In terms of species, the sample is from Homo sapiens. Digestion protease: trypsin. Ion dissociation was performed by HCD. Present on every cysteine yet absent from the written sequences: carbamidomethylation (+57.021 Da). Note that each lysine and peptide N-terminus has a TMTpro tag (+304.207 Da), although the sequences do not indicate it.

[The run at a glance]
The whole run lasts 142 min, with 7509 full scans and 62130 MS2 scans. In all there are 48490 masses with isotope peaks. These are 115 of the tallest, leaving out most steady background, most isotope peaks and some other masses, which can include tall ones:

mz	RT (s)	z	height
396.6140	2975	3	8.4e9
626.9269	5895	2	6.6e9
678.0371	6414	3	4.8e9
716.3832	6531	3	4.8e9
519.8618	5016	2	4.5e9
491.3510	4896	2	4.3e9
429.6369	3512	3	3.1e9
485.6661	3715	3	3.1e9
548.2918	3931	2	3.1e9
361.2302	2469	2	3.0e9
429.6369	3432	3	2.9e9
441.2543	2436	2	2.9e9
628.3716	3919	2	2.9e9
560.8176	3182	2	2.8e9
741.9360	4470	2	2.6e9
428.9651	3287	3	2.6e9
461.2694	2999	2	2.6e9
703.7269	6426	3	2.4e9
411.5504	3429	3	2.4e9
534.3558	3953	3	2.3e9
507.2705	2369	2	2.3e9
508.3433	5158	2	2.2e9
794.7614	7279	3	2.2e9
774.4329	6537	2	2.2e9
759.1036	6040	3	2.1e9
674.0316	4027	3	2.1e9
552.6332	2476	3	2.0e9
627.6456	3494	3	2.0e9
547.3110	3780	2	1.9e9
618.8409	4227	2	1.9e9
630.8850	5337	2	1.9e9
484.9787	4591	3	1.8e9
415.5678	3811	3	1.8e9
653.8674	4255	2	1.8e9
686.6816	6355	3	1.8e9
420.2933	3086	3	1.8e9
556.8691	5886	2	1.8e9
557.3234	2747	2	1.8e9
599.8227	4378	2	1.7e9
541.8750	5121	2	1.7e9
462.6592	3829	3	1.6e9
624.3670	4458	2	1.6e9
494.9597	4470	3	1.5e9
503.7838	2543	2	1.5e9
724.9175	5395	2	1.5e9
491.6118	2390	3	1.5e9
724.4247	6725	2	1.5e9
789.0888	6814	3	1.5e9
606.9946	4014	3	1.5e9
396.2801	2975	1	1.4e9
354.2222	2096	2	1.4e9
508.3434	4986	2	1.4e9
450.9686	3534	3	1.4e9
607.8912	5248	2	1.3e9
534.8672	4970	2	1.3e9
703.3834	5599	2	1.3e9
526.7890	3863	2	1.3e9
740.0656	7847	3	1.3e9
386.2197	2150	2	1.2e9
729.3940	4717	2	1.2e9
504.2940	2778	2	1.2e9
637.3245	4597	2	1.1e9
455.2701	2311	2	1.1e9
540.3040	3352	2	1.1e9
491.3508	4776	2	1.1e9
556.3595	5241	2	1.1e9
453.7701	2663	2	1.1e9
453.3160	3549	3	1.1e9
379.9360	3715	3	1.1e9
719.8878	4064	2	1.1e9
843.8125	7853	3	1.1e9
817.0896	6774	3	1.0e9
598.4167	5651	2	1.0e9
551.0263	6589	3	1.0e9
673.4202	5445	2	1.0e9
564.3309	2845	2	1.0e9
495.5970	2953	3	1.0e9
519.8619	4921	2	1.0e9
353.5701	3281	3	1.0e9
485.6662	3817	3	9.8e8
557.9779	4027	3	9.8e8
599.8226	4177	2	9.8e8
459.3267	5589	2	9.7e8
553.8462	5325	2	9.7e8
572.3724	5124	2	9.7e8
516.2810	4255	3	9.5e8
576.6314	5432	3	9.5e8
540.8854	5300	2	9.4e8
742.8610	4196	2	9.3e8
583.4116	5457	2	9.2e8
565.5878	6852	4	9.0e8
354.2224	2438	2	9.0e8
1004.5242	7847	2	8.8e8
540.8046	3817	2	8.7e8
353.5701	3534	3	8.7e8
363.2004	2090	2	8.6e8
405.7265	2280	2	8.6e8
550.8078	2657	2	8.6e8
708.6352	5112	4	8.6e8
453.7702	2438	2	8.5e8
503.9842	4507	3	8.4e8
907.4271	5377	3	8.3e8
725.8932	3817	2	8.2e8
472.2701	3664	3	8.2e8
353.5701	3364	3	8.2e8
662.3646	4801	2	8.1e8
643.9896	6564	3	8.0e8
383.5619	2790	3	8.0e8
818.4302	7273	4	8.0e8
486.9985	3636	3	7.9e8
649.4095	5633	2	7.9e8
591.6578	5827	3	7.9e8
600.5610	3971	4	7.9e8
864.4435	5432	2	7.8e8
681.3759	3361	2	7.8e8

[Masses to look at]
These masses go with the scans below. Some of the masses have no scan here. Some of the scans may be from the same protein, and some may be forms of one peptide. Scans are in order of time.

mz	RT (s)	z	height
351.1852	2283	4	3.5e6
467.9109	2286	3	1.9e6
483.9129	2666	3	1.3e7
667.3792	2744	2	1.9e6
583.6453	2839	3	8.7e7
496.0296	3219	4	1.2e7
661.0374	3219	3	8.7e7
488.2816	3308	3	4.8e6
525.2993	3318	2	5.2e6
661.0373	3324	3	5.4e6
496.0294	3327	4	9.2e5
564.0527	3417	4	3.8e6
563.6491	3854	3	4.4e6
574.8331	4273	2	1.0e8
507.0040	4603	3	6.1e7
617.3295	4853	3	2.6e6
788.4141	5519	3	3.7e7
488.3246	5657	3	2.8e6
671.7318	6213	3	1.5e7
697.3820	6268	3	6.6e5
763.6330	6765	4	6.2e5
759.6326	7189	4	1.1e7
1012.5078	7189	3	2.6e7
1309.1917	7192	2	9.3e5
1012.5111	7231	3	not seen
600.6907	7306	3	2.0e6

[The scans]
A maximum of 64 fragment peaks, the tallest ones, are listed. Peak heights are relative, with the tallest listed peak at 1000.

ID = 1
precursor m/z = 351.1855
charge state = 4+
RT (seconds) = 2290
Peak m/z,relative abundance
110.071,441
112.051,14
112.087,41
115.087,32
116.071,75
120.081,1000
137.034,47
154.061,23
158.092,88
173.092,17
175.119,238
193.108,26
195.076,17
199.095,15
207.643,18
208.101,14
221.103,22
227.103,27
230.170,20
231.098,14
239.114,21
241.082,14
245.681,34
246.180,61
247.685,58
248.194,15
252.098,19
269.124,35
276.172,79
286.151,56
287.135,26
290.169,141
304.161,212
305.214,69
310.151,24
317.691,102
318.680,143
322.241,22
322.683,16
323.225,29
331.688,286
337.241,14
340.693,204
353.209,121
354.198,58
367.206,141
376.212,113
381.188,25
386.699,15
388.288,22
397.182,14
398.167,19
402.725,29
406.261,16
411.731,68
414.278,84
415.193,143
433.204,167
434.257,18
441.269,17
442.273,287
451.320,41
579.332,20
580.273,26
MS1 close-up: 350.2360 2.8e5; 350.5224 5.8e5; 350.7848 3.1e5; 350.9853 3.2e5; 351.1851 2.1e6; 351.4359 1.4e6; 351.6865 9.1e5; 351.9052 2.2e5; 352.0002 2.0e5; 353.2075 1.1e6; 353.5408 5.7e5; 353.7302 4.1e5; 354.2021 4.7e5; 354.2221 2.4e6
Peak assignments:
110.07: imm H
112.09: imm R-NH3
120.08: imm F
158.09: y1-NH3
173.09: internal TA
175.12: y1
208.10: y3-H2O 2+
221.10: internal HT-H2O
239.11: internal HT
286.15: y2-H2O
287.14: y2-NH3
290.17: b2 2+
304.16: y2
305.21: whole tag
310.15: internal HTA
331.69: b3-H2O 2+
340.69: b3 2+
367.21: b4-H2O 2+
376.21: b4 2+
381.19: internal HTAA
402.73: b5-H2O 2+
411.73: b5 2+
414.28: a1
415.19: y3-H2O
433.20: y3
442.27: b1
579.33: b2
580.27: y4
Leading candidate: HHTAAFEER, secure, 99%
Source protein: Plectin (PLEC, Q15149)

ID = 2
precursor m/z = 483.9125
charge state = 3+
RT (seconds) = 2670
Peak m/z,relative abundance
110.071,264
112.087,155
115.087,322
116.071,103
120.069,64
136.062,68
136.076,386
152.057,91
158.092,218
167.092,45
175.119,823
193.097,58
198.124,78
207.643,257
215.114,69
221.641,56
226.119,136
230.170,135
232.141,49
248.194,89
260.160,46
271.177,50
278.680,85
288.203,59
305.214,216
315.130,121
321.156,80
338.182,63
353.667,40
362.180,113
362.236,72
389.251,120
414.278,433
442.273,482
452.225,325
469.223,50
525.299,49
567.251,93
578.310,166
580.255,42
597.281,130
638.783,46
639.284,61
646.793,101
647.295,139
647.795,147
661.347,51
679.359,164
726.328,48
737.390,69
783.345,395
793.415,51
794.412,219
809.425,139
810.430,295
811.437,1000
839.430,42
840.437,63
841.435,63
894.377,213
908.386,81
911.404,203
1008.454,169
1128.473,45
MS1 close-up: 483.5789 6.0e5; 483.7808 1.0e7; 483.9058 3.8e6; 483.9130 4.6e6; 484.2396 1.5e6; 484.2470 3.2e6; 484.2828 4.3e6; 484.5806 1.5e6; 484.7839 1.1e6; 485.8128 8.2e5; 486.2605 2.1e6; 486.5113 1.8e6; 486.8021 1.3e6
Peak assignments:
110.07: imm H
112.09: imm R-NH3
136.08: imm Y
158.09: y1-NH3
175.12: y1
198.12: internal PQ-CO
221.64: b1 2+
226.12: internal PQ
305.21: whole tag
315.13: internal QGE
321.16: y2-NH3
338.18: y2
414.28: a1
442.27: b1
469.22: y3
580.26: y4-NH3
597.28: y4
726.33: y5
783.35: y6
894.38: y7-NH3
911.40: y7
1008.45: y8
Leading candidate: HPQGEQMYR, secure, 99%
Source protein: Plectin (PLEC, Q15149)

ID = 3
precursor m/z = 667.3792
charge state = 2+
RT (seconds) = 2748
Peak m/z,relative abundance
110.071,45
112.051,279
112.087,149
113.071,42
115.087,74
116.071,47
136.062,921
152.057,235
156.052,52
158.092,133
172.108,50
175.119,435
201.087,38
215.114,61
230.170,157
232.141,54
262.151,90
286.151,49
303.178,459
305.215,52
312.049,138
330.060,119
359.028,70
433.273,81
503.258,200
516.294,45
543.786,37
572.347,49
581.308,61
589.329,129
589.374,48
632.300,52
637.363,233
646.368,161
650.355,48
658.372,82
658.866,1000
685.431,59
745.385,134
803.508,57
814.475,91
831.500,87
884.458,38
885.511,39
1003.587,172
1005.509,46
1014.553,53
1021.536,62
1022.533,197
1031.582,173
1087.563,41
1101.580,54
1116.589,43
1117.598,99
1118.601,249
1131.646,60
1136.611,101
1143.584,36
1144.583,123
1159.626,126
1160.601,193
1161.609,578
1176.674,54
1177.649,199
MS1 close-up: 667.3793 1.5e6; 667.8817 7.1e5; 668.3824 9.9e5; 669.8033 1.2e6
Peak assignments:
112.09: imm R-NH3
158.09: y1-NH3
175.12: y1
215.11: y2-NH3
232.14: y2
286.15: y3-NH3
303.18: y3
305.22: whole tag
433.27: b1
503.26: y5
516.29: b6 2+
572.35: b2-NH3
589.37: b2
632.30: y6
658.37: p-H2O 2+
658.87: p-NH3 2+
685.43: b3-NH3
745.39: y7
803.51: a4
814.48: b4-NH3
831.50: b4
884.46: y8-NH3
885.51: b5-NH3
1003.59: a6
1014.55: b6-NH3
1031.58: b6
Leading candidate: QRLEAEAGR, secure, 99%
Source protein: Plectin (PLEC, Q15149)

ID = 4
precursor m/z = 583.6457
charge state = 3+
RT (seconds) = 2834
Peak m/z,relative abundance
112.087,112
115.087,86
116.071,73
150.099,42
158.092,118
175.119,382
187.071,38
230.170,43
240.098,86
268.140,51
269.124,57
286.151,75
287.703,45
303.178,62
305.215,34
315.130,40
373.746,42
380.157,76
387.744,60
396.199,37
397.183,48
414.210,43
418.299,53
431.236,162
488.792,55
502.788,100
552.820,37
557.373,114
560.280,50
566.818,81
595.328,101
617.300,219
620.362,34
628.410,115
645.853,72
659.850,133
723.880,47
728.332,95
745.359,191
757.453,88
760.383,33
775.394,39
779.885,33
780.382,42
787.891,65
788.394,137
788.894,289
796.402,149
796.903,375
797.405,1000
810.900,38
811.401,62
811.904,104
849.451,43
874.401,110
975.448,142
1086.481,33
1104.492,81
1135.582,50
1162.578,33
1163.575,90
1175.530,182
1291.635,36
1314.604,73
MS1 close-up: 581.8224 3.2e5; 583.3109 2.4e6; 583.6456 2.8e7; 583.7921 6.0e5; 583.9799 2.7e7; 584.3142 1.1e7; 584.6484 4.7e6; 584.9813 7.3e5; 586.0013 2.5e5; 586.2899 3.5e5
Peak assignments:
112.09: imm R-NH3
158.09: y1-NH3
175.12: y1
187.07: internal GE
286.15: y2-NH3
287.70: b2 2+
303.18: y2
305.22: whole tag
315.13: internal EQG
387.74: b4 2+
414.21: y3-NH3
418.30: b1
431.24: y3
502.79: b6 2+
557.37: b2-NH3
560.28: y4
566.82: b7 2+
595.33: b8 2+
617.30: y5
628.41: b3-NH3
659.85: b9 2+
723.88: b10 2+
728.33: y6-NH3
745.36: y6
757.45: b4-NH3
874.40: y7
975.45: y8
1086.48: y9-H2O
1104.49: y9
1175.53: y10
1314.60: y11-NH3
Leading candidate: LRAETEQGEQQR, secure, 99%
Source protein: Plectin (PLEC, Q15149)

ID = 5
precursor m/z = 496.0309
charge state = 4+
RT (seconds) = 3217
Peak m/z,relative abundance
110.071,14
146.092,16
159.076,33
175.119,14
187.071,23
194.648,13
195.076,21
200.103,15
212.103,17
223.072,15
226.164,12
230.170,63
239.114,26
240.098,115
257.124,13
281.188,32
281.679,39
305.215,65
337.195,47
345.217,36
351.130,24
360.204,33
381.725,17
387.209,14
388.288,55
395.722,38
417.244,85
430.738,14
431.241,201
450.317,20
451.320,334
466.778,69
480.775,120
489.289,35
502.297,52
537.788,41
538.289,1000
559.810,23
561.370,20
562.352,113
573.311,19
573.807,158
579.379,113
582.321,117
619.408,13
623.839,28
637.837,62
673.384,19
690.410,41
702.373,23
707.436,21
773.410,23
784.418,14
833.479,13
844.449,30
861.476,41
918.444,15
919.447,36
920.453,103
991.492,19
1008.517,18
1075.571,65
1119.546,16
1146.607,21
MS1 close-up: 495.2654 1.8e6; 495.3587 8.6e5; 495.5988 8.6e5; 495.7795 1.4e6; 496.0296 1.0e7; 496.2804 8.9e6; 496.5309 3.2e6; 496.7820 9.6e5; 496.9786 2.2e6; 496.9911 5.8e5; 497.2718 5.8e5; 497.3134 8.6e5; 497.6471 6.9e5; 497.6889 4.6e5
Peak assignments:
159.08: internal DA-CO
187.07: internal DA
200.10: internal AQ
226.16: y1 2+
257.12: internal QQ
281.68: y2-NH3 2+
305.22: whole tag
360.20: b3 2+
387.21: b4-NH3 2+
395.72: b4 2+
431.24: b5 2+
451.32: y1
480.78: b6 2+
538.29: b7 2+
561.37: y2-H2O
573.81: b8 2+
579.38: y2
637.84: b9 2+
690.41: y3-NH3
702.37: b3-NH3
707.44: y3
773.41: b4-NH3
833.48: a5
844.45: b5-NH3
861.48: b5
1075.57: b7
1146.61: b8
Leading candidate: REEAAVDAQQQK, secure, 99%
Source protein: Plectin (PLEC, Q15149)

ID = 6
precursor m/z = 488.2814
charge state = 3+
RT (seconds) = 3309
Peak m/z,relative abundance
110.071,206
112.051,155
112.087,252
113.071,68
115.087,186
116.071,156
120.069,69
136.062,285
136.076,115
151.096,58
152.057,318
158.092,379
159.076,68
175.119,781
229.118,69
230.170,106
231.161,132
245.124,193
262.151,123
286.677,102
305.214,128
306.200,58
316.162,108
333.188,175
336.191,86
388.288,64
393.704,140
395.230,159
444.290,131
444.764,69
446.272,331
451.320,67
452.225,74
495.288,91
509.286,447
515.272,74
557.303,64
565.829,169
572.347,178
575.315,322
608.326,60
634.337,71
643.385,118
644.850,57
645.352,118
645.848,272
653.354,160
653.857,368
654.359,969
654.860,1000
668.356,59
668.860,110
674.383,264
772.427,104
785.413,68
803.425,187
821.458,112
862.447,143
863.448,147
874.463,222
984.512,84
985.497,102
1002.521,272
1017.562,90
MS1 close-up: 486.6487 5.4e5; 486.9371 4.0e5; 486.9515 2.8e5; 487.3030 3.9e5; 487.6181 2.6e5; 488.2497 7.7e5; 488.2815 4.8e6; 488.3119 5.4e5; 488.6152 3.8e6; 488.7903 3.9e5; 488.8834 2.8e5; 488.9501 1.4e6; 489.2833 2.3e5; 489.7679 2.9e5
Peak assignments:
112.09: imm R-NH3
158.09: y1-NH3
159.08: internal AS
175.12: y1
229.12: internal EV
231.16: b1 2+
245.12: y2-NH3
262.15: y2
286.68: b2-NH3 2+
305.21: whole tag
316.16: y3-NH3
333.19: y3
393.70: y7-NH3 2+
395.23: b4 2+
444.76: b5 2+
446.27: y4
509.29: b6 2+
557.30: y5-H2O
565.83: b7 2+
572.35: b2-NH3
575.32: y5
643.39: b3-NH3
674.38: y6
772.43: b4-NH3
785.41: y7-H2O
803.43: y7
874.46: y8
984.51: y9-H2O
985.50: y9-NH3
1002.52: y9
1017.56: b6
Leading candidate: RQAEVELASR, secure, 99%
Source protein: Plectin (PLEC, Q15149)

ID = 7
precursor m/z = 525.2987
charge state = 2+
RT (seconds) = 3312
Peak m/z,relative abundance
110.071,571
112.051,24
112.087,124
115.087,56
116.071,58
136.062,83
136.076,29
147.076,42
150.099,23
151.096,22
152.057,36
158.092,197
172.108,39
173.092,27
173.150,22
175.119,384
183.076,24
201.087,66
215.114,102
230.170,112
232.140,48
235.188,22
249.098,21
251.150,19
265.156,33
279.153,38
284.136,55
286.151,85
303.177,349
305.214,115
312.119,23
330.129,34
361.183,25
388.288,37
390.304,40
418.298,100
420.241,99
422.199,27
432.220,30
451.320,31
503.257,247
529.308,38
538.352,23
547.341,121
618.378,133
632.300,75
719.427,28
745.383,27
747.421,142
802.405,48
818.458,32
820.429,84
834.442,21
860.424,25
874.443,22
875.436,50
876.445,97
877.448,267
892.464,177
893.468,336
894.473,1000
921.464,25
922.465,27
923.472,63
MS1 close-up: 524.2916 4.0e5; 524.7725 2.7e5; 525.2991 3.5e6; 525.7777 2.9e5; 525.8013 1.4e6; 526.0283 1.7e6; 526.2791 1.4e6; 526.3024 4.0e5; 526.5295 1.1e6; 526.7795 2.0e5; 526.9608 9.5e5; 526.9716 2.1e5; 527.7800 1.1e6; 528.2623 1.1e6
Against scan 3, this peptide measures about 284.16 Da lighter. Shared peaks include scan 3's y1, y2, y3, y5 and y6. Moved by the same mass: scan 3's b4 to 547.34 (b2 here), b6 to 747.42 (b4 here).
Peak assignments:
112.09: imm R-NH3
158.09: y1-NH3
175.12: y1
215.11: y2-NH3
232.14: y2
286.15: y3-NH3
303.18: y3
305.21: whole tag
312.12: internal EAE-H2O
330.13: internal EAE
390.30: a1
418.30: b1
432.22: y4
503.26: y5
547.34: b2
618.38: b3
632.30: y6
719.43: a4
747.42: b4
818.46: b5
Leading candidate: LEAEAGR, secure, 99%
Source protein: Plectin (PLEC, Q15149) (or a close relative)

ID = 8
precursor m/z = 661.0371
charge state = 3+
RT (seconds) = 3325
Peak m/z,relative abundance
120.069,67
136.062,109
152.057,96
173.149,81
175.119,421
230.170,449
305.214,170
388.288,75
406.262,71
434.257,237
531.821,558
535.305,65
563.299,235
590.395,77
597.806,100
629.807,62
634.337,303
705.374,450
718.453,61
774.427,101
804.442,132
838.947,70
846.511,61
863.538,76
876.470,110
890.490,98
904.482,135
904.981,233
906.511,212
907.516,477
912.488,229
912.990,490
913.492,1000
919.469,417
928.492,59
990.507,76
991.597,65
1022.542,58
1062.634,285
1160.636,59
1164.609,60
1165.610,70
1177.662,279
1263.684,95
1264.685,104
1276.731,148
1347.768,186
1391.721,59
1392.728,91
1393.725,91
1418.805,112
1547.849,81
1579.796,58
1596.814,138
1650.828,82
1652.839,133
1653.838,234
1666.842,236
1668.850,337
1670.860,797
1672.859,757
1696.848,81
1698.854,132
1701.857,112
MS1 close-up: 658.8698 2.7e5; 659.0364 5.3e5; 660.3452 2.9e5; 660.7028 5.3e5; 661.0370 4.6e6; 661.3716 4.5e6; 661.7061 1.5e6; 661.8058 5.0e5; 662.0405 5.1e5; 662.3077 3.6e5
Peak assignments:
175.12: y1
305.21: whole tag
406.26: a1
434.26: b1
531.82: y6 2+
535.31: a2
563.30: b2
590.40: y2-NH3
634.34: b3
705.37: b4
718.45: y3-NH3
774.43: y11 2+
804.44: b5
846.51: y4-NH3
863.54: y4
919.47: b6
990.51: b7
991.60: y5
1062.63: y6
1160.64: y7-NH3
1177.66: y7
1276.73: y8
1347.77: y9
1418.81: y10
1547.85: y11
Leading candidate: EEAAVDAQQQKR, secure, 99%
Source protein: Plectin (PLEC, Q15149)

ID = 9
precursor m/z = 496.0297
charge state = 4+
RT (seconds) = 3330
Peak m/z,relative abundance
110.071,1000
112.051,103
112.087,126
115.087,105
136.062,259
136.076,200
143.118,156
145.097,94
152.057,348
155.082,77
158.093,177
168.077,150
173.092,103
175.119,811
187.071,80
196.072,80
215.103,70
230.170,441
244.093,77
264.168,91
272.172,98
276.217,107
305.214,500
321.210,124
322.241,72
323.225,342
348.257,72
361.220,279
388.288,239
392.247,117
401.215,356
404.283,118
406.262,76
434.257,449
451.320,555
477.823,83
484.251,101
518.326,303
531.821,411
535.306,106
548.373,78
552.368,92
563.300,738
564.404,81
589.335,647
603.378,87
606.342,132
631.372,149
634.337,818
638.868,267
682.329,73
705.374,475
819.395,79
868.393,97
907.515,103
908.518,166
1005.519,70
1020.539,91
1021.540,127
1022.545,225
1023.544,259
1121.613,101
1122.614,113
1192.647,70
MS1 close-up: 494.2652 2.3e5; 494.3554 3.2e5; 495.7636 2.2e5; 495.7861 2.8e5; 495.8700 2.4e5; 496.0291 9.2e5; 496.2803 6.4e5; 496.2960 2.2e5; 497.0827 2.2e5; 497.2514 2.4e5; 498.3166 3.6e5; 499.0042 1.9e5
The same neutral mass as scan 8, at another charge and at about the same time. Recurring here: scan 8's b1, b2, b3, b4, y1 and y6 2+.
Peak assignments:
112.09: imm R-NH3
158.09: y1-NH3
175.12: y1
305.21: whole tag
406.26: a1
434.26: b1
531.82: y6 2+
535.31: a2
563.30: b2
589.34: y7 2+
606.34: a3
634.34: b3
638.87: y8 2+
705.37: b4
Leading candidate: EEAAVDAQQQKR, secure, 99%
Source protein: Plectin (PLEC, Q15149)

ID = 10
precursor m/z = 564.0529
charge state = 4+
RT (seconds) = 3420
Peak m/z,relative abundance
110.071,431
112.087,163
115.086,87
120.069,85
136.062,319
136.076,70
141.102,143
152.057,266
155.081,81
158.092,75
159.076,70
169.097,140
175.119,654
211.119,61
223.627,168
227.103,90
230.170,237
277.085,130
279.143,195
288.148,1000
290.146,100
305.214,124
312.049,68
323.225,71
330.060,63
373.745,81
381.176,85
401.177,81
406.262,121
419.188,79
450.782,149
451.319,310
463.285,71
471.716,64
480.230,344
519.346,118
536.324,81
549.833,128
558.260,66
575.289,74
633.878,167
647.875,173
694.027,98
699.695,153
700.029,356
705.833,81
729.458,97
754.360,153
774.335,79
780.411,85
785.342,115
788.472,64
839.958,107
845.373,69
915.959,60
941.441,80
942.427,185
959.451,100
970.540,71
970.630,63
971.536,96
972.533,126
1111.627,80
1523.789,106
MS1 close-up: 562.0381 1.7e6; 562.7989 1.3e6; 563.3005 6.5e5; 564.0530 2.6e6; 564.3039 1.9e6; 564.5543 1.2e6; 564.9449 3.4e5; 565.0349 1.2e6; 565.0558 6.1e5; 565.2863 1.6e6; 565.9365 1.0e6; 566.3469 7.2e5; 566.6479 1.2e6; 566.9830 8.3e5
Peak assignments:
112.09: imm R-NH3
141.10: internal PA-CO
155.08: internal PG
158.09: y1-NH3
169.10: internal PA
175.12: y1
223.63: y3 2+
227.10: internal PE
279.14: y4-H2O 2+
288.15: y4 2+
290.15: y2
305.21: whole tag
373.75: b4 2+
381.18: internal PGPE
401.18: internal DER
406.26: b1
450.78: b6 2+
471.72: y8-NH3 2+
480.23: y8 2+
519.35: b2
558.26: y4-NH3
575.29: y4
647.88: b10 2+
705.83: y13 2+
729.46: b4-NH3
754.36: y14 2+
774.34: y6-NH3
839.96: b14 2+
845.37: y7-NH3
915.96: y17-NH3 2+
941.44: y8-H2O
942.43: y8-NH3
959.45: y8
Leading candidate: TLARPGPEPAPATDERDR, secure, 99%
Source protein: Plectin (PLEC, Q15149)

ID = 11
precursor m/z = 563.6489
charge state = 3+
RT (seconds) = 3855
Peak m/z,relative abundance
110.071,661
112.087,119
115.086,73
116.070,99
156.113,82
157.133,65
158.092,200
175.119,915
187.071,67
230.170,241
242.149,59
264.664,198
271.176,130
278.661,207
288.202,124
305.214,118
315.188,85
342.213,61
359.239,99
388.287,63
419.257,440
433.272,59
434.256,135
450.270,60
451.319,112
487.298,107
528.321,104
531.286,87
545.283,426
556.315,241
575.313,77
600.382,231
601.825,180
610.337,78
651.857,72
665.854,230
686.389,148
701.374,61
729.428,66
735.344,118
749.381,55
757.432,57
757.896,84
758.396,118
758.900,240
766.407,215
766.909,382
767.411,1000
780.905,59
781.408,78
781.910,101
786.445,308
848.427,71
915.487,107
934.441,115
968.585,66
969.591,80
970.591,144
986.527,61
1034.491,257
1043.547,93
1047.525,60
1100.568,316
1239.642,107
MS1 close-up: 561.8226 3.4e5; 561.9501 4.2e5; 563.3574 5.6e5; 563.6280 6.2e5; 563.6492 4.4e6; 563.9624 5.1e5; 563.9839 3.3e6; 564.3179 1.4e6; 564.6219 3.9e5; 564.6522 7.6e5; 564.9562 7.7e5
Peak assignments:
112.09: imm R-NH3
158.09: y1-NH3
175.12: y1
271.18: y2-NH3
288.20: y2
305.21: whole tag
315.19: b3-NH3 2+
342.21: y3-NH3
359.24: y3
433.27: b1
487.30: y4
545.28: b8 2+
600.38: y5
601.83: b9 2+
665.85: b10 2+
686.39: b4-NH3
701.37: b11 2+
729.43: y6
757.43: b5-NH3
786.45: y7
915.49: y8
986.53: y9
1043.55: y10
1100.57: y11
1239.64: y12-NH3
Leading candidate: QRGGAEGELQALR, secure, 99%
Source protein: Plectin (PLEC, Q15149)
Further peaks fit a co-eluting peptide: NHVGELCGETLR (3+, m/z 563.63): b2 556.32, y5 575.31, y6 735.34, y7 848.43, y9 1034.49

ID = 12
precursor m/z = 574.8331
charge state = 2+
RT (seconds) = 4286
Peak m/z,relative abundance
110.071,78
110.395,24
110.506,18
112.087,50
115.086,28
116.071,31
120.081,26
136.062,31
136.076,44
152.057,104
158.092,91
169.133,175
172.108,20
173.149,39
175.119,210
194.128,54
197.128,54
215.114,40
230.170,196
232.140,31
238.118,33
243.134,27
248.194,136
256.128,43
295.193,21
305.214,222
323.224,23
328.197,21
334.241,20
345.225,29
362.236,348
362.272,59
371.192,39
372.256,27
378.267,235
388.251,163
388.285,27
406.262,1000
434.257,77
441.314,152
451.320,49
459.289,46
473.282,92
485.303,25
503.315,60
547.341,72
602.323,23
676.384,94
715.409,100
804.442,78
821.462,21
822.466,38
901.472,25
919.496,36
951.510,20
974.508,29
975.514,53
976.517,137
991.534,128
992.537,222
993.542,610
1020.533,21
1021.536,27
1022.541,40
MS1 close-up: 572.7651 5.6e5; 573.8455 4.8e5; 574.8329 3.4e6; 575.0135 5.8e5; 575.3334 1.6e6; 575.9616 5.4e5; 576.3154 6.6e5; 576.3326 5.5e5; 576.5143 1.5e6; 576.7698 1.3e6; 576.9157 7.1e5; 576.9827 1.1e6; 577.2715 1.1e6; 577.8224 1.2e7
Peak assignments:
112.09: imm R-NH3
158.09: y1-NH3
175.12: y1
215.11: y2-NH3
232.14: y2
305.21: whole tag
328.20: y3-NH3
345.23: y3
371.19: internal LEQ
406.26: a1
434.26: b1
473.28: y4
547.34: b2
602.32: y5
676.38: b3
715.41: y6
804.44: b4
Leading candidate: ELEQLGR, probable, 90%; else EIEQIGR, outside chance, 10%
The sequence fits with Ile and with Leu.
Source protein: Plectin (PLEC, Q15149) (or a close relative)

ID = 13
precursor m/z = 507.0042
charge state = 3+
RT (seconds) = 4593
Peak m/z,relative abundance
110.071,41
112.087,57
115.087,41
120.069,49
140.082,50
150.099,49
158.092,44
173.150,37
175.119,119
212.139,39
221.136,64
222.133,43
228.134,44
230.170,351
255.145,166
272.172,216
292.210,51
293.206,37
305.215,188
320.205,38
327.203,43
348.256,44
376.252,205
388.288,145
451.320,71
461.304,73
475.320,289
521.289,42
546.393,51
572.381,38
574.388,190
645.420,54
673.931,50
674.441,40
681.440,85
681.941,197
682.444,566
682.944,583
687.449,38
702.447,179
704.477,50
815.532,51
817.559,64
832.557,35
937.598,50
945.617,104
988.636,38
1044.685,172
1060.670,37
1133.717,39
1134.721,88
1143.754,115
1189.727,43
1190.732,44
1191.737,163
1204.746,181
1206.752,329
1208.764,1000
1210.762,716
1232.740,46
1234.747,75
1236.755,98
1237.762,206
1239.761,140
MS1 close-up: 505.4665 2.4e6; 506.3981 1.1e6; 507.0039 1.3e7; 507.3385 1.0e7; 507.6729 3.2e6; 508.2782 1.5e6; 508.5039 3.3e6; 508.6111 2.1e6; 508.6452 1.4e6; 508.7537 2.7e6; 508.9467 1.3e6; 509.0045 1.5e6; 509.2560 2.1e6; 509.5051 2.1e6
Peak assignments:
112.09: imm R-NH3
158.09: y1-NH3
175.12: y1
255.15: y2-NH3
272.17: y2
305.22: whole tag
327.20: internal VVQ
348.26: a1
376.25: b1
475.32: b2
546.39: a3
572.38: y7 2+
574.39: b3
687.45: y3-NH3
702.45: b4
704.48: y3
815.53: b5
817.56: y4
945.62: y5
1044.69: y6
1143.75: y7
Leading candidate: AVVQLKPR, secure, 99%
Source protein: Plectin (PLEC, Q15149)

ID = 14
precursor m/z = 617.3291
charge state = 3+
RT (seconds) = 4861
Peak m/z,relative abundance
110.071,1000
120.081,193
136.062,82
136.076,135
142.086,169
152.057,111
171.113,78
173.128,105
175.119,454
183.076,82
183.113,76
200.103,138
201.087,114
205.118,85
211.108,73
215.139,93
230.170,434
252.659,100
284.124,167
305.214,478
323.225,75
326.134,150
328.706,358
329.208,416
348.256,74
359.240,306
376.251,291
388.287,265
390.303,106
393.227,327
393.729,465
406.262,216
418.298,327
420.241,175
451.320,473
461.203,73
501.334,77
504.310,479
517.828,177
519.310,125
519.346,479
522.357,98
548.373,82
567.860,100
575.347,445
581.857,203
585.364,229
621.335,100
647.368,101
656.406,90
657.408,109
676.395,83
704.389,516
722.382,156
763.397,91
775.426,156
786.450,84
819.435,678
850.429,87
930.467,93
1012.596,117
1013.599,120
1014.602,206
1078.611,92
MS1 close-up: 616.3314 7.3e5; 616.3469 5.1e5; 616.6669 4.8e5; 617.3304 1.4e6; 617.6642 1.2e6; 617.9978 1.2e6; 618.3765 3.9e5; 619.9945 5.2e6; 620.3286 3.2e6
Peak assignments:
120.08: imm F
175.12: y1
305.21: whole tag
348.26: a1
359.24: y3
376.25: b1
461.20: internal PTFD
504.31: b2
575.35: b3
621.34: y5
676.40: a4
704.39: b4
722.38: y6
775.43: b5
819.44: y7
930.47: y8-NH3
Leading candidate: AQAEAQQPTFDALR, secure, 99%
Source protein: Plectin (PLEC, Q15149)

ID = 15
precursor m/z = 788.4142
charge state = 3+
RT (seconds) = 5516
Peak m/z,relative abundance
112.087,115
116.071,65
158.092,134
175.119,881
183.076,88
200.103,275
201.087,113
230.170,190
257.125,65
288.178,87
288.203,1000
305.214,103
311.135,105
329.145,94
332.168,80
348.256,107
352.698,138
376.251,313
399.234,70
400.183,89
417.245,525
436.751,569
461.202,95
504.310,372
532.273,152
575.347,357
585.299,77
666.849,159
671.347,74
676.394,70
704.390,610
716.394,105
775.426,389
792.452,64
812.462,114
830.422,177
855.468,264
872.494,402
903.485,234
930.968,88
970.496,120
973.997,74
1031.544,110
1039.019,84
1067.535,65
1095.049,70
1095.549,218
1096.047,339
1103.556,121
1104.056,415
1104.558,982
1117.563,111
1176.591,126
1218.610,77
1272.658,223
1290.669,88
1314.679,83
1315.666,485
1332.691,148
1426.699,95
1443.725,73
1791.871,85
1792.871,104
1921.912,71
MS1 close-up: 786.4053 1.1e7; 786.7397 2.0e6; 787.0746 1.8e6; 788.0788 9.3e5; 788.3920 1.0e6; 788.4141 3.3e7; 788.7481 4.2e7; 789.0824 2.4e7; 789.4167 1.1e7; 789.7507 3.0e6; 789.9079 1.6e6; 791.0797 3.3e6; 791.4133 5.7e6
Relative to scan 14, this peptide measures about 513.26 Da heavier. The peaks in common include that scan's b1, b2, b3, b4, b5 and y1. Shifted by that mass: scan 14's y3 to 872.49 (y7 here), y7 to 1332.69 (y11 here).
Peak assignments:
112.09: imm R-NH3
158.09: y1-NH3
175.12: y1
183.08: internal AE-H2O
200.10: internal QA
201.09: internal AE
257.13: internal QQ
288.20: y2
305.21: whole tag
311.14: internal QAE-H2O
329.15: internal QAE
348.26: a1
376.25: b1
399.23: y3-H2O
400.18: internal QAEA
417.25: y3
436.75: y7 2+
461.20: internal PTFD
504.31: b2
532.27: y4
575.35: b3
666.85: y11 2+
671.35: y5-NH3
676.39: a4
704.39: b4
775.43: b5
830.42: y14 2+
855.47: y7-NH3
872.49: y7
903.49: b6
970.50: y8-NH3
974.00: b15 2+
1031.54: b7
1117.56: y9-NH3
1218.61: y10-NH3
1314.68: y11-H2O
1315.67: y11-NH3
1332.69: y11
1443.73: y12-NH3
Leading candidate: AQAEAQQPTFDALRDELR, secure, 99%
Source protein: Plectin (PLEC, Q15149)

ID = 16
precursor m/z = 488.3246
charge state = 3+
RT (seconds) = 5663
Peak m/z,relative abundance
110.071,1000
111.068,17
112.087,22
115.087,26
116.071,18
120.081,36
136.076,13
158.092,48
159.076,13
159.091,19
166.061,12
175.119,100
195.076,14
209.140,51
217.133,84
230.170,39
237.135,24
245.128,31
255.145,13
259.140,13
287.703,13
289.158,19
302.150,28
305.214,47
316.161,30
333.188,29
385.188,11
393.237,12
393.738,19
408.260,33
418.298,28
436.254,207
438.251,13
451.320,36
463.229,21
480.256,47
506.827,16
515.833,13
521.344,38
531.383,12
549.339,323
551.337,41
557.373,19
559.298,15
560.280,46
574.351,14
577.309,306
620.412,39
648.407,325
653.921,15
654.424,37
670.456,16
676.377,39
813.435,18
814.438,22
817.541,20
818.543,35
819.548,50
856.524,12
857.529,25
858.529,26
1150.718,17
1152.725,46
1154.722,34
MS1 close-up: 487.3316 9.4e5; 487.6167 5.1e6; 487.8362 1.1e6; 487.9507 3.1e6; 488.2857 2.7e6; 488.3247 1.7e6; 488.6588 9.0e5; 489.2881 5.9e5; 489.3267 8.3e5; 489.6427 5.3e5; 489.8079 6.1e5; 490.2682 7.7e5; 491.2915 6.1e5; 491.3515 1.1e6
Peak assignments:
112.09: imm R-NH3
287.70: b2 2+
305.21: whole tag
418.30: b1
451.32: y1
506.83: b6 2+
557.37: b2-NH3
670.46: b3-NH3
Leading candidate: LRLPLDK, favoured, 80%
Source protein: Plectin (PLEC, Q15149), if the peptide is right
Further peaks fit a co-eluting peptide: MIVHVPFGTR (3+, m/z 487.62): y1 175.12, y3 333.19, y4 480.26, b2 549.34, y5 577.31, b3 648.41, y6 676.38, y7 813.44

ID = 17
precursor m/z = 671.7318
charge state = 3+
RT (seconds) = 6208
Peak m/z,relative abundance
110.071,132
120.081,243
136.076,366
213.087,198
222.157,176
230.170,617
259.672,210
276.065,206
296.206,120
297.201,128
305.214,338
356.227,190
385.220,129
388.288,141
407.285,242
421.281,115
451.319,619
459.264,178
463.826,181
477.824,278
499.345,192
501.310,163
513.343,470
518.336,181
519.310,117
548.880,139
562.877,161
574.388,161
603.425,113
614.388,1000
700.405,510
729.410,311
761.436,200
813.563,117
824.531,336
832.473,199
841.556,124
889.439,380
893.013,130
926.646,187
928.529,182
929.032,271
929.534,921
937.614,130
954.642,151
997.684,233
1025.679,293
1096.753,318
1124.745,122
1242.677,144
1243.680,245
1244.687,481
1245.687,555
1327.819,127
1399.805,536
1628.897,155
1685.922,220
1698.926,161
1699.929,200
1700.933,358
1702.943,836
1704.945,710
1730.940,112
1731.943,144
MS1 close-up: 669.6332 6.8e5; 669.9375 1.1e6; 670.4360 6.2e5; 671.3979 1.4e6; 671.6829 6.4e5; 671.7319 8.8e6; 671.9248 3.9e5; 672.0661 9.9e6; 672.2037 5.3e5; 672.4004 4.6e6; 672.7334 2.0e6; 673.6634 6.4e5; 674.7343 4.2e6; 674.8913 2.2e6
Peak assignments:
136.08: imm Y
259.67: b2 2+
305.21: whole tag
356.23: b4-NH3 2+
421.28: b5 2+
451.32: y1
477.82: b6 2+
501.31: b2-NH3
513.34: b7 2+
518.34: b2
562.88: b8 2+
603.43: a3
614.39: y2
700.41: b10 2+
729.41: y3
813.56: a5
824.53: b5-NH3
841.56: b5
889.44: y4
926.65: a6
937.61: b6-NH3
954.64: b6
997.68: a7
1025.68: b7
1096.75: a8
1124.75: b8
1399.81: b10
Leading candidate: GRLPLLAVCDYK, secure, 99%
Source protein: Plectin (PLEC, Q15149)

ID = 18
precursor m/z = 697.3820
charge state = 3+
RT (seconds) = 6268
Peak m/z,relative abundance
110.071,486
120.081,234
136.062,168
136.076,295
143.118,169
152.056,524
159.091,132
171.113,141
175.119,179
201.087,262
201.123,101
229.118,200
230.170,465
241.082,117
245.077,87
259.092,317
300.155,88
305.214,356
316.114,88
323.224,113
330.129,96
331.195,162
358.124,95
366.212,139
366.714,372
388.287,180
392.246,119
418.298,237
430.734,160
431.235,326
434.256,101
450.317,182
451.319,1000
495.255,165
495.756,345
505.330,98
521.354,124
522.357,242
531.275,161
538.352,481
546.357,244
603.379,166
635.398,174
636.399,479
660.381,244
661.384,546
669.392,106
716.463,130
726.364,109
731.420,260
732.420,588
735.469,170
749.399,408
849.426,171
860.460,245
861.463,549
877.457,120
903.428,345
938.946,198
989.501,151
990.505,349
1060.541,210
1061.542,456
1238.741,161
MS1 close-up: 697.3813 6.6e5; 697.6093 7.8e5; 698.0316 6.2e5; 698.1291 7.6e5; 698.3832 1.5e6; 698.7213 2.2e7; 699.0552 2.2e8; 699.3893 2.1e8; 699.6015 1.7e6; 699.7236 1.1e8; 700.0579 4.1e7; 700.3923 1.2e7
Peak assignments:
366.71: b4 2+
431.24: b5 2+
451.32: y1
495.76: b6 2+
603.38: b3
732.42: b4
861.46: b5
990.51: b6
Leading candidate: ARAEEESRSTSEK at M+2, outside chance, 30%
Source protein: Plectin (PLEC, Q15149), if the peptide is right

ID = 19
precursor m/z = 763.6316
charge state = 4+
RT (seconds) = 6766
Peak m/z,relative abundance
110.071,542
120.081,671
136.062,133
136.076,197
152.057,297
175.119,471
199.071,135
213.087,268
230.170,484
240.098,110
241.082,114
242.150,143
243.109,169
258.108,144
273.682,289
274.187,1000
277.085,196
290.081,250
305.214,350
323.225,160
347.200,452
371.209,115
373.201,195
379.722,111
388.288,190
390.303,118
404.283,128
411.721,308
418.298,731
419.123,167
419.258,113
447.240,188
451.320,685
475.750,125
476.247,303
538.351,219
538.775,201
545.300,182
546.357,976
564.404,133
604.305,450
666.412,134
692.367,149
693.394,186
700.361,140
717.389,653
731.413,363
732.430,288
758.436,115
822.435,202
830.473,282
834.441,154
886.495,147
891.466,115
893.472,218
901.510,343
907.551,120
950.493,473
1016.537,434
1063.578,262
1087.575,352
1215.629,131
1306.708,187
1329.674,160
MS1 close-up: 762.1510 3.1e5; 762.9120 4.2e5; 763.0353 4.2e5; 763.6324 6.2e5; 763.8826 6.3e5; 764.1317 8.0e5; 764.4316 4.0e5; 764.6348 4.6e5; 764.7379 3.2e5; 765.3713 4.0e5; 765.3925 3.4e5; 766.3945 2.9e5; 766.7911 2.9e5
Peak assignments:
175.12: y1
240.10: internal EQ-H2O
242.15: internal QL
243.11: internal NQ
258.11: internal EQ
274.19: y2
277.09: internal M[Oxidation]E
290.08: internal CE
305.21: whole tag
390.30: a1
418.30: b1
419.12: internal CEE
476.25: y4
546.36: b2
604.31: y5
693.39: b3
700.36: y6-NH3
717.39: y6
758.44: b4-CH4SO
822.44: b4
830.47: y7
886.50: b6-CH4SO
893.47: b5
901.51: y8
950.49: b6
1016.54: y9
1063.58: b7
1087.58: y10
1215.63: y11
1329.67: y12
Leading candidate: LQM[Oxidation]EAGLCEEQLNQADALLQSDVR, secure, 99%
Source protein: Plectin (PLEC, Q15149)

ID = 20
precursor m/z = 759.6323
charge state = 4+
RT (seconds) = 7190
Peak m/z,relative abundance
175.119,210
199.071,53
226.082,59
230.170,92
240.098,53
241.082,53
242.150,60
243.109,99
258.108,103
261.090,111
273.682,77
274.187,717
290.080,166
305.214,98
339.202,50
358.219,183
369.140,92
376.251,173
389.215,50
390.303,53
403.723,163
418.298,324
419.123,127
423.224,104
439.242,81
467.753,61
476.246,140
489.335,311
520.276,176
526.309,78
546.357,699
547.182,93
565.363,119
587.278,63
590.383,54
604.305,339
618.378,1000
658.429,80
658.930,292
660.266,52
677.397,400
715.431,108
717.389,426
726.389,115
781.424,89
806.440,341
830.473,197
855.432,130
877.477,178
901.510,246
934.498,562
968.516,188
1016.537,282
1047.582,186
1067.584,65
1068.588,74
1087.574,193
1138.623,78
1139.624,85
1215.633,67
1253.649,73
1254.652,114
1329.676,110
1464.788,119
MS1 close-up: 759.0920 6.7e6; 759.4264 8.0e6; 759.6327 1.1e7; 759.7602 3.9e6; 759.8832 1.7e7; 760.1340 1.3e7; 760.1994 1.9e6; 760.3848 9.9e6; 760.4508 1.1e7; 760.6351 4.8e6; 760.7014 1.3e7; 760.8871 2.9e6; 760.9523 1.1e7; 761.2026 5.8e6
Compared with scan 19, this peptide measures about 16.00 Da lighter. The peaks in common include that scan's y5, y6, y7, y8, y9, y10, y11 and y12. Shifted by that mass: scan 19's b3 to 677.40, b4 to 806.44, b5 to 877.48, b6 to 934.50, b7 to 1047.58.
Peak assignments:
175.12: y1
240.10: internal EQ-H2O
242.15: internal QL
243.11: internal NQ
258.11: internal EQ
261.09: internal ME
274.19: y2
290.08: internal CE
305.21: whole tag
389.22: y3
390.30: a1
418.30: b1
419.12: internal CEE
476.25: y4
546.36: b2
547.18: internal CEEQ
587.28: y5-NH3
604.31: y5
677.40: b3
717.39: y6
806.44: b4
830.47: y7
877.48: b5
901.51: y8
934.50: b6
1016.54: y9
1047.58: b7
1087.57: y10
1215.63: y11
1329.68: y12
Leading candidate: LQMEAGLCEEQLNQADALLQSDVR, secure, 99%
Source protein: Plectin (PLEC, Q15149)
Further peaks fit a co-eluting peptide: AIEPPPLDAVIEAEHTLR (3+, m/z 759.09): b2 489.34, y4 526.31, b3 618.38, b4 715.43, y6 726.39, y7 855.43, y8 968.52, y9 1067.58, y10 1138.62, y11 1253.65

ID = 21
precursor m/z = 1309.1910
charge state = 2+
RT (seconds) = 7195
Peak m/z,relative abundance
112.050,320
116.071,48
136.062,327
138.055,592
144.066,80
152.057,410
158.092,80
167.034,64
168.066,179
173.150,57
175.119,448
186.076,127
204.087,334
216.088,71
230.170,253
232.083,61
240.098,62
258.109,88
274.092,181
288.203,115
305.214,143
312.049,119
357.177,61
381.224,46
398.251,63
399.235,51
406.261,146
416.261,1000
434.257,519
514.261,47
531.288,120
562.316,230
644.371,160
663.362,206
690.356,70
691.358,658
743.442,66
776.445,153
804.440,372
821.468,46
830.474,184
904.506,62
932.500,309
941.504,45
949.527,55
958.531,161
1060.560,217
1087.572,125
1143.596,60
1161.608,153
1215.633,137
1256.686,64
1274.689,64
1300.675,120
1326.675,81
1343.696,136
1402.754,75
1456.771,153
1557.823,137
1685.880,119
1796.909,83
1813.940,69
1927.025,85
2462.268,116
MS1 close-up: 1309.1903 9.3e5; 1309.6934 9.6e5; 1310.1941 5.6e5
Peak assignments:
158.09: y1-NH3
175.12: y1
240.10: internal QE-H2O
258.11: internal QE
288.20: y2
305.21: whole tag
357.18: internal LDQ
398.25: y3-H2O
399.24: y3-NH3
406.26: a1
416.26: y3
434.26: b1
514.26: y4-NH3
531.29: y4
562.32: b2
644.37: y5
663.36: a3
691.36: b3
743.44: y6
776.45: a4
804.44: b4
830.47: y7
904.51: a5
932.50: b5
941.50: y8-NH3
958.53: y8
1060.56: b6
1087.57: y9
1143.60: b7-H2O
1161.61: b7
1215.63: y10
1256.69: b8-H2O
1274.69: b8
1300.68: p-NH3 2+
1326.68: y11-NH3
1343.70: y11
1402.75: b9
1456.77: y12
1557.82: y13
1685.88: y14
1796.91: y15-NH3
1813.94: y15
1927.03: y16
Leading candidate: EQELQQTLQQEQSVLDQLR, secure, 99%
Source protein: Plectin (PLEC, Q15149)

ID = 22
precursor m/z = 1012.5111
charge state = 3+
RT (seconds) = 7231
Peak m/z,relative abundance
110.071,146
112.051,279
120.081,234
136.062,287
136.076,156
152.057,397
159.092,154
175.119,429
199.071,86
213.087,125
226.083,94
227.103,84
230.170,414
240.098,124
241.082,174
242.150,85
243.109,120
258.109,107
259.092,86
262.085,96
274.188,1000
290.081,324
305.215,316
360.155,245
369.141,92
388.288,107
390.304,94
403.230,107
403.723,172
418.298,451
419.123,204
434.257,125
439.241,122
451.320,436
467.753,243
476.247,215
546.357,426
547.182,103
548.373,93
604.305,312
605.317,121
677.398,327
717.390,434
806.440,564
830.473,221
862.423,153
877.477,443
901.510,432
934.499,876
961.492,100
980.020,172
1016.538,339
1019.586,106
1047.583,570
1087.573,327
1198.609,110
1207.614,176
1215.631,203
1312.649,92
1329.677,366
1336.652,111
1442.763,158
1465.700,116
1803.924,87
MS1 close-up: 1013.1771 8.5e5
Same neutral mass as scan 20, in a different charge state. The peaks in common include scan 20's y5, y6, y7, y8, y9, y10, y11 and y12.
Peak assignments:
175.12: y1
240.10: internal EQ-H2O
241.08: internal EE-H2O
242.15: internal QL
243.11: internal NQ
258.11: internal EQ
259.09: internal EE
262.09: internal CE-CO
274.19: y2
290.08: internal CE
305.22: whole tag
390.30: a1
418.30: b1
419.12: internal CEE
476.25: y4
546.36: b2
547.18: internal CEEQ
604.31: y5
677.40: b3
717.39: y6
806.44: b4
830.47: y7
877.48: b5
901.51: y8
934.50: b6
1016.54: y9
1019.59: a7
1047.58: b7
1087.57: y10
1198.61: y11-NH3
1207.61: b8
1215.63: y11
1312.65: y12-NH3
1329.68: y12
1336.65: b9
1442.76: y13
1465.70: b10
Leading candidate: LQMEAGLCEEQLNQADALLQSDVR, secure, 99%
Source protein: Plectin (PLEC, Q15149)

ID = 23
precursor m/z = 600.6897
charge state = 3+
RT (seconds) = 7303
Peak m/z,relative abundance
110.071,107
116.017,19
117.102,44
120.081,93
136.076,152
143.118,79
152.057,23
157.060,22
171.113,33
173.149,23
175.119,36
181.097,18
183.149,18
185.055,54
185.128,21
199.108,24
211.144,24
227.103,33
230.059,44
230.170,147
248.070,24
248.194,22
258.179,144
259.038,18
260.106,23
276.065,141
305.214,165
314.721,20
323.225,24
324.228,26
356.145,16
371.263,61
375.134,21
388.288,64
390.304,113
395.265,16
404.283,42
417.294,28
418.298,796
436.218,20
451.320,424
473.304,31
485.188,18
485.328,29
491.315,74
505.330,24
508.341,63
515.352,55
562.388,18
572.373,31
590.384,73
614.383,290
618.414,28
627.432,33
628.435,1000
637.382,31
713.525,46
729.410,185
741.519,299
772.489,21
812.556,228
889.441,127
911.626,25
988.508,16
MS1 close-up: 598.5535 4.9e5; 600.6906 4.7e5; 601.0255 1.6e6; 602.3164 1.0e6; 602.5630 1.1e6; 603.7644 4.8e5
Compared with scan 17, this peptide measures about 213.13 Da lighter. The peaks in common include that scan's y1, y2, y3 and y4. Moved by the same mass: scan 17's b5 to 628.44 (b3 here), b6 to 741.52 (b4 here), b7 to 812.56 (b5 here), b8 to 911.63 (b6 here).
Peak assignments:
136.08: imm Y
143.12: internal AV-CO
171.11: internal AV
183.15: internal PL-CO
185.13: internal LA
211.14: internal PL
248.07: internal CD-CO
260.11: internal VC
276.07: internal CD
305.21: whole tag
324.23: internal PLL
375.13: internal VCD
390.30: a1
395.27: internal PLLA
418.30: b1
436.22: y4-H2O 2+
451.32: y1
515.35: b2
614.38: y2
628.44: b3
713.53: a4
729.41: y3
741.52: b4
812.56: b5
889.44: y4
911.63: b6
988.51: y5
Leading candidate: LPLLAVCDYK, secure, 99%
Source protein: Plectin (PLEC, Q15149)

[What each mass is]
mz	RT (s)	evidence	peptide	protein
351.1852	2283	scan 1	HHTAAFEER	PLEC
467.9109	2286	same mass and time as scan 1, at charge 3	HHTAAFEER	PLEC
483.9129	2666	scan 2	HPQGEQMYR	PLEC
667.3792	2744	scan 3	QRLEAEAGR	PLEC
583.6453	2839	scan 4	LRAETEQGEQQR	PLEC
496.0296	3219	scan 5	REEAAVDAQQQK	PLEC
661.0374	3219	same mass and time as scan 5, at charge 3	REEAAVDAQQQK	PLEC
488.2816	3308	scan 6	RQAEVELASR	PLEC
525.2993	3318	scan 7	LEAEAGR	PLEC (or a close relative)
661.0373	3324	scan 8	EEAAVDAQQQKR	PLEC
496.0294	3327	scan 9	EEAAVDAQQQKR	PLEC
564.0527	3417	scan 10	TLARPGPEPAPATDERDR	PLEC
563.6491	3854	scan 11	QRGGAEGELQALR	PLEC
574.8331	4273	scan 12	ELEQLGR	PLEC (or a close relative)
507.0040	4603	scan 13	AVVQLKPR	PLEC
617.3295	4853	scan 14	AQAEAQQPTFDALR	PLEC
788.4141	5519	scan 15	AQAEAQQPTFDALRDELR	PLEC
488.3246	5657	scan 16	LRLPLDK (uncertain)	PLEC, if the peptide is right
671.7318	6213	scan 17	GRLPLLAVCDYK	PLEC
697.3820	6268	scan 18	ARAEEESRSTSEK at M+2 (only a guess)	PLEC, if the peptide is right
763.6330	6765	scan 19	LQM[Oxidation]EAGLCEEQLNQADALLQSDVR	PLEC
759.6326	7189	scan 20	LQMEAGLCEEQLNQADALLQSDVR	PLEC
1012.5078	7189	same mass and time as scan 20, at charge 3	LQMEAGLCEEQLNQADALLQSDVR	PLEC
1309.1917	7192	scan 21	EQELQQTLQQEQSVLDQLR	PLEC
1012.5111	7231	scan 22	LQMEAGLCEEQLNQADALLQSDVR	PLEC
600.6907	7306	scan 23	LPLLAVCDYK	PLEC

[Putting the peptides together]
- Scans 1, 2, 3, 4, 5, 6, 7, 8, 9, 10, 11, 12, 13, 14, 15, 17, 19, 20, 21, 22 and 23: 18 peptides of Plectin (PLEC, Q15149). These scans cover residues 162-179, 434-442, 538-561, 601-609, 927-934, 942-953, 1274-1291, 1338-1344, 1541-1553, 1604-1616, 1648-1657, 1855-1866, 1924-1932 and 2199-2217 of its 4684 residues. 2 of the peptides could also come from a close relative. Scans 16 and 18 may belong here too.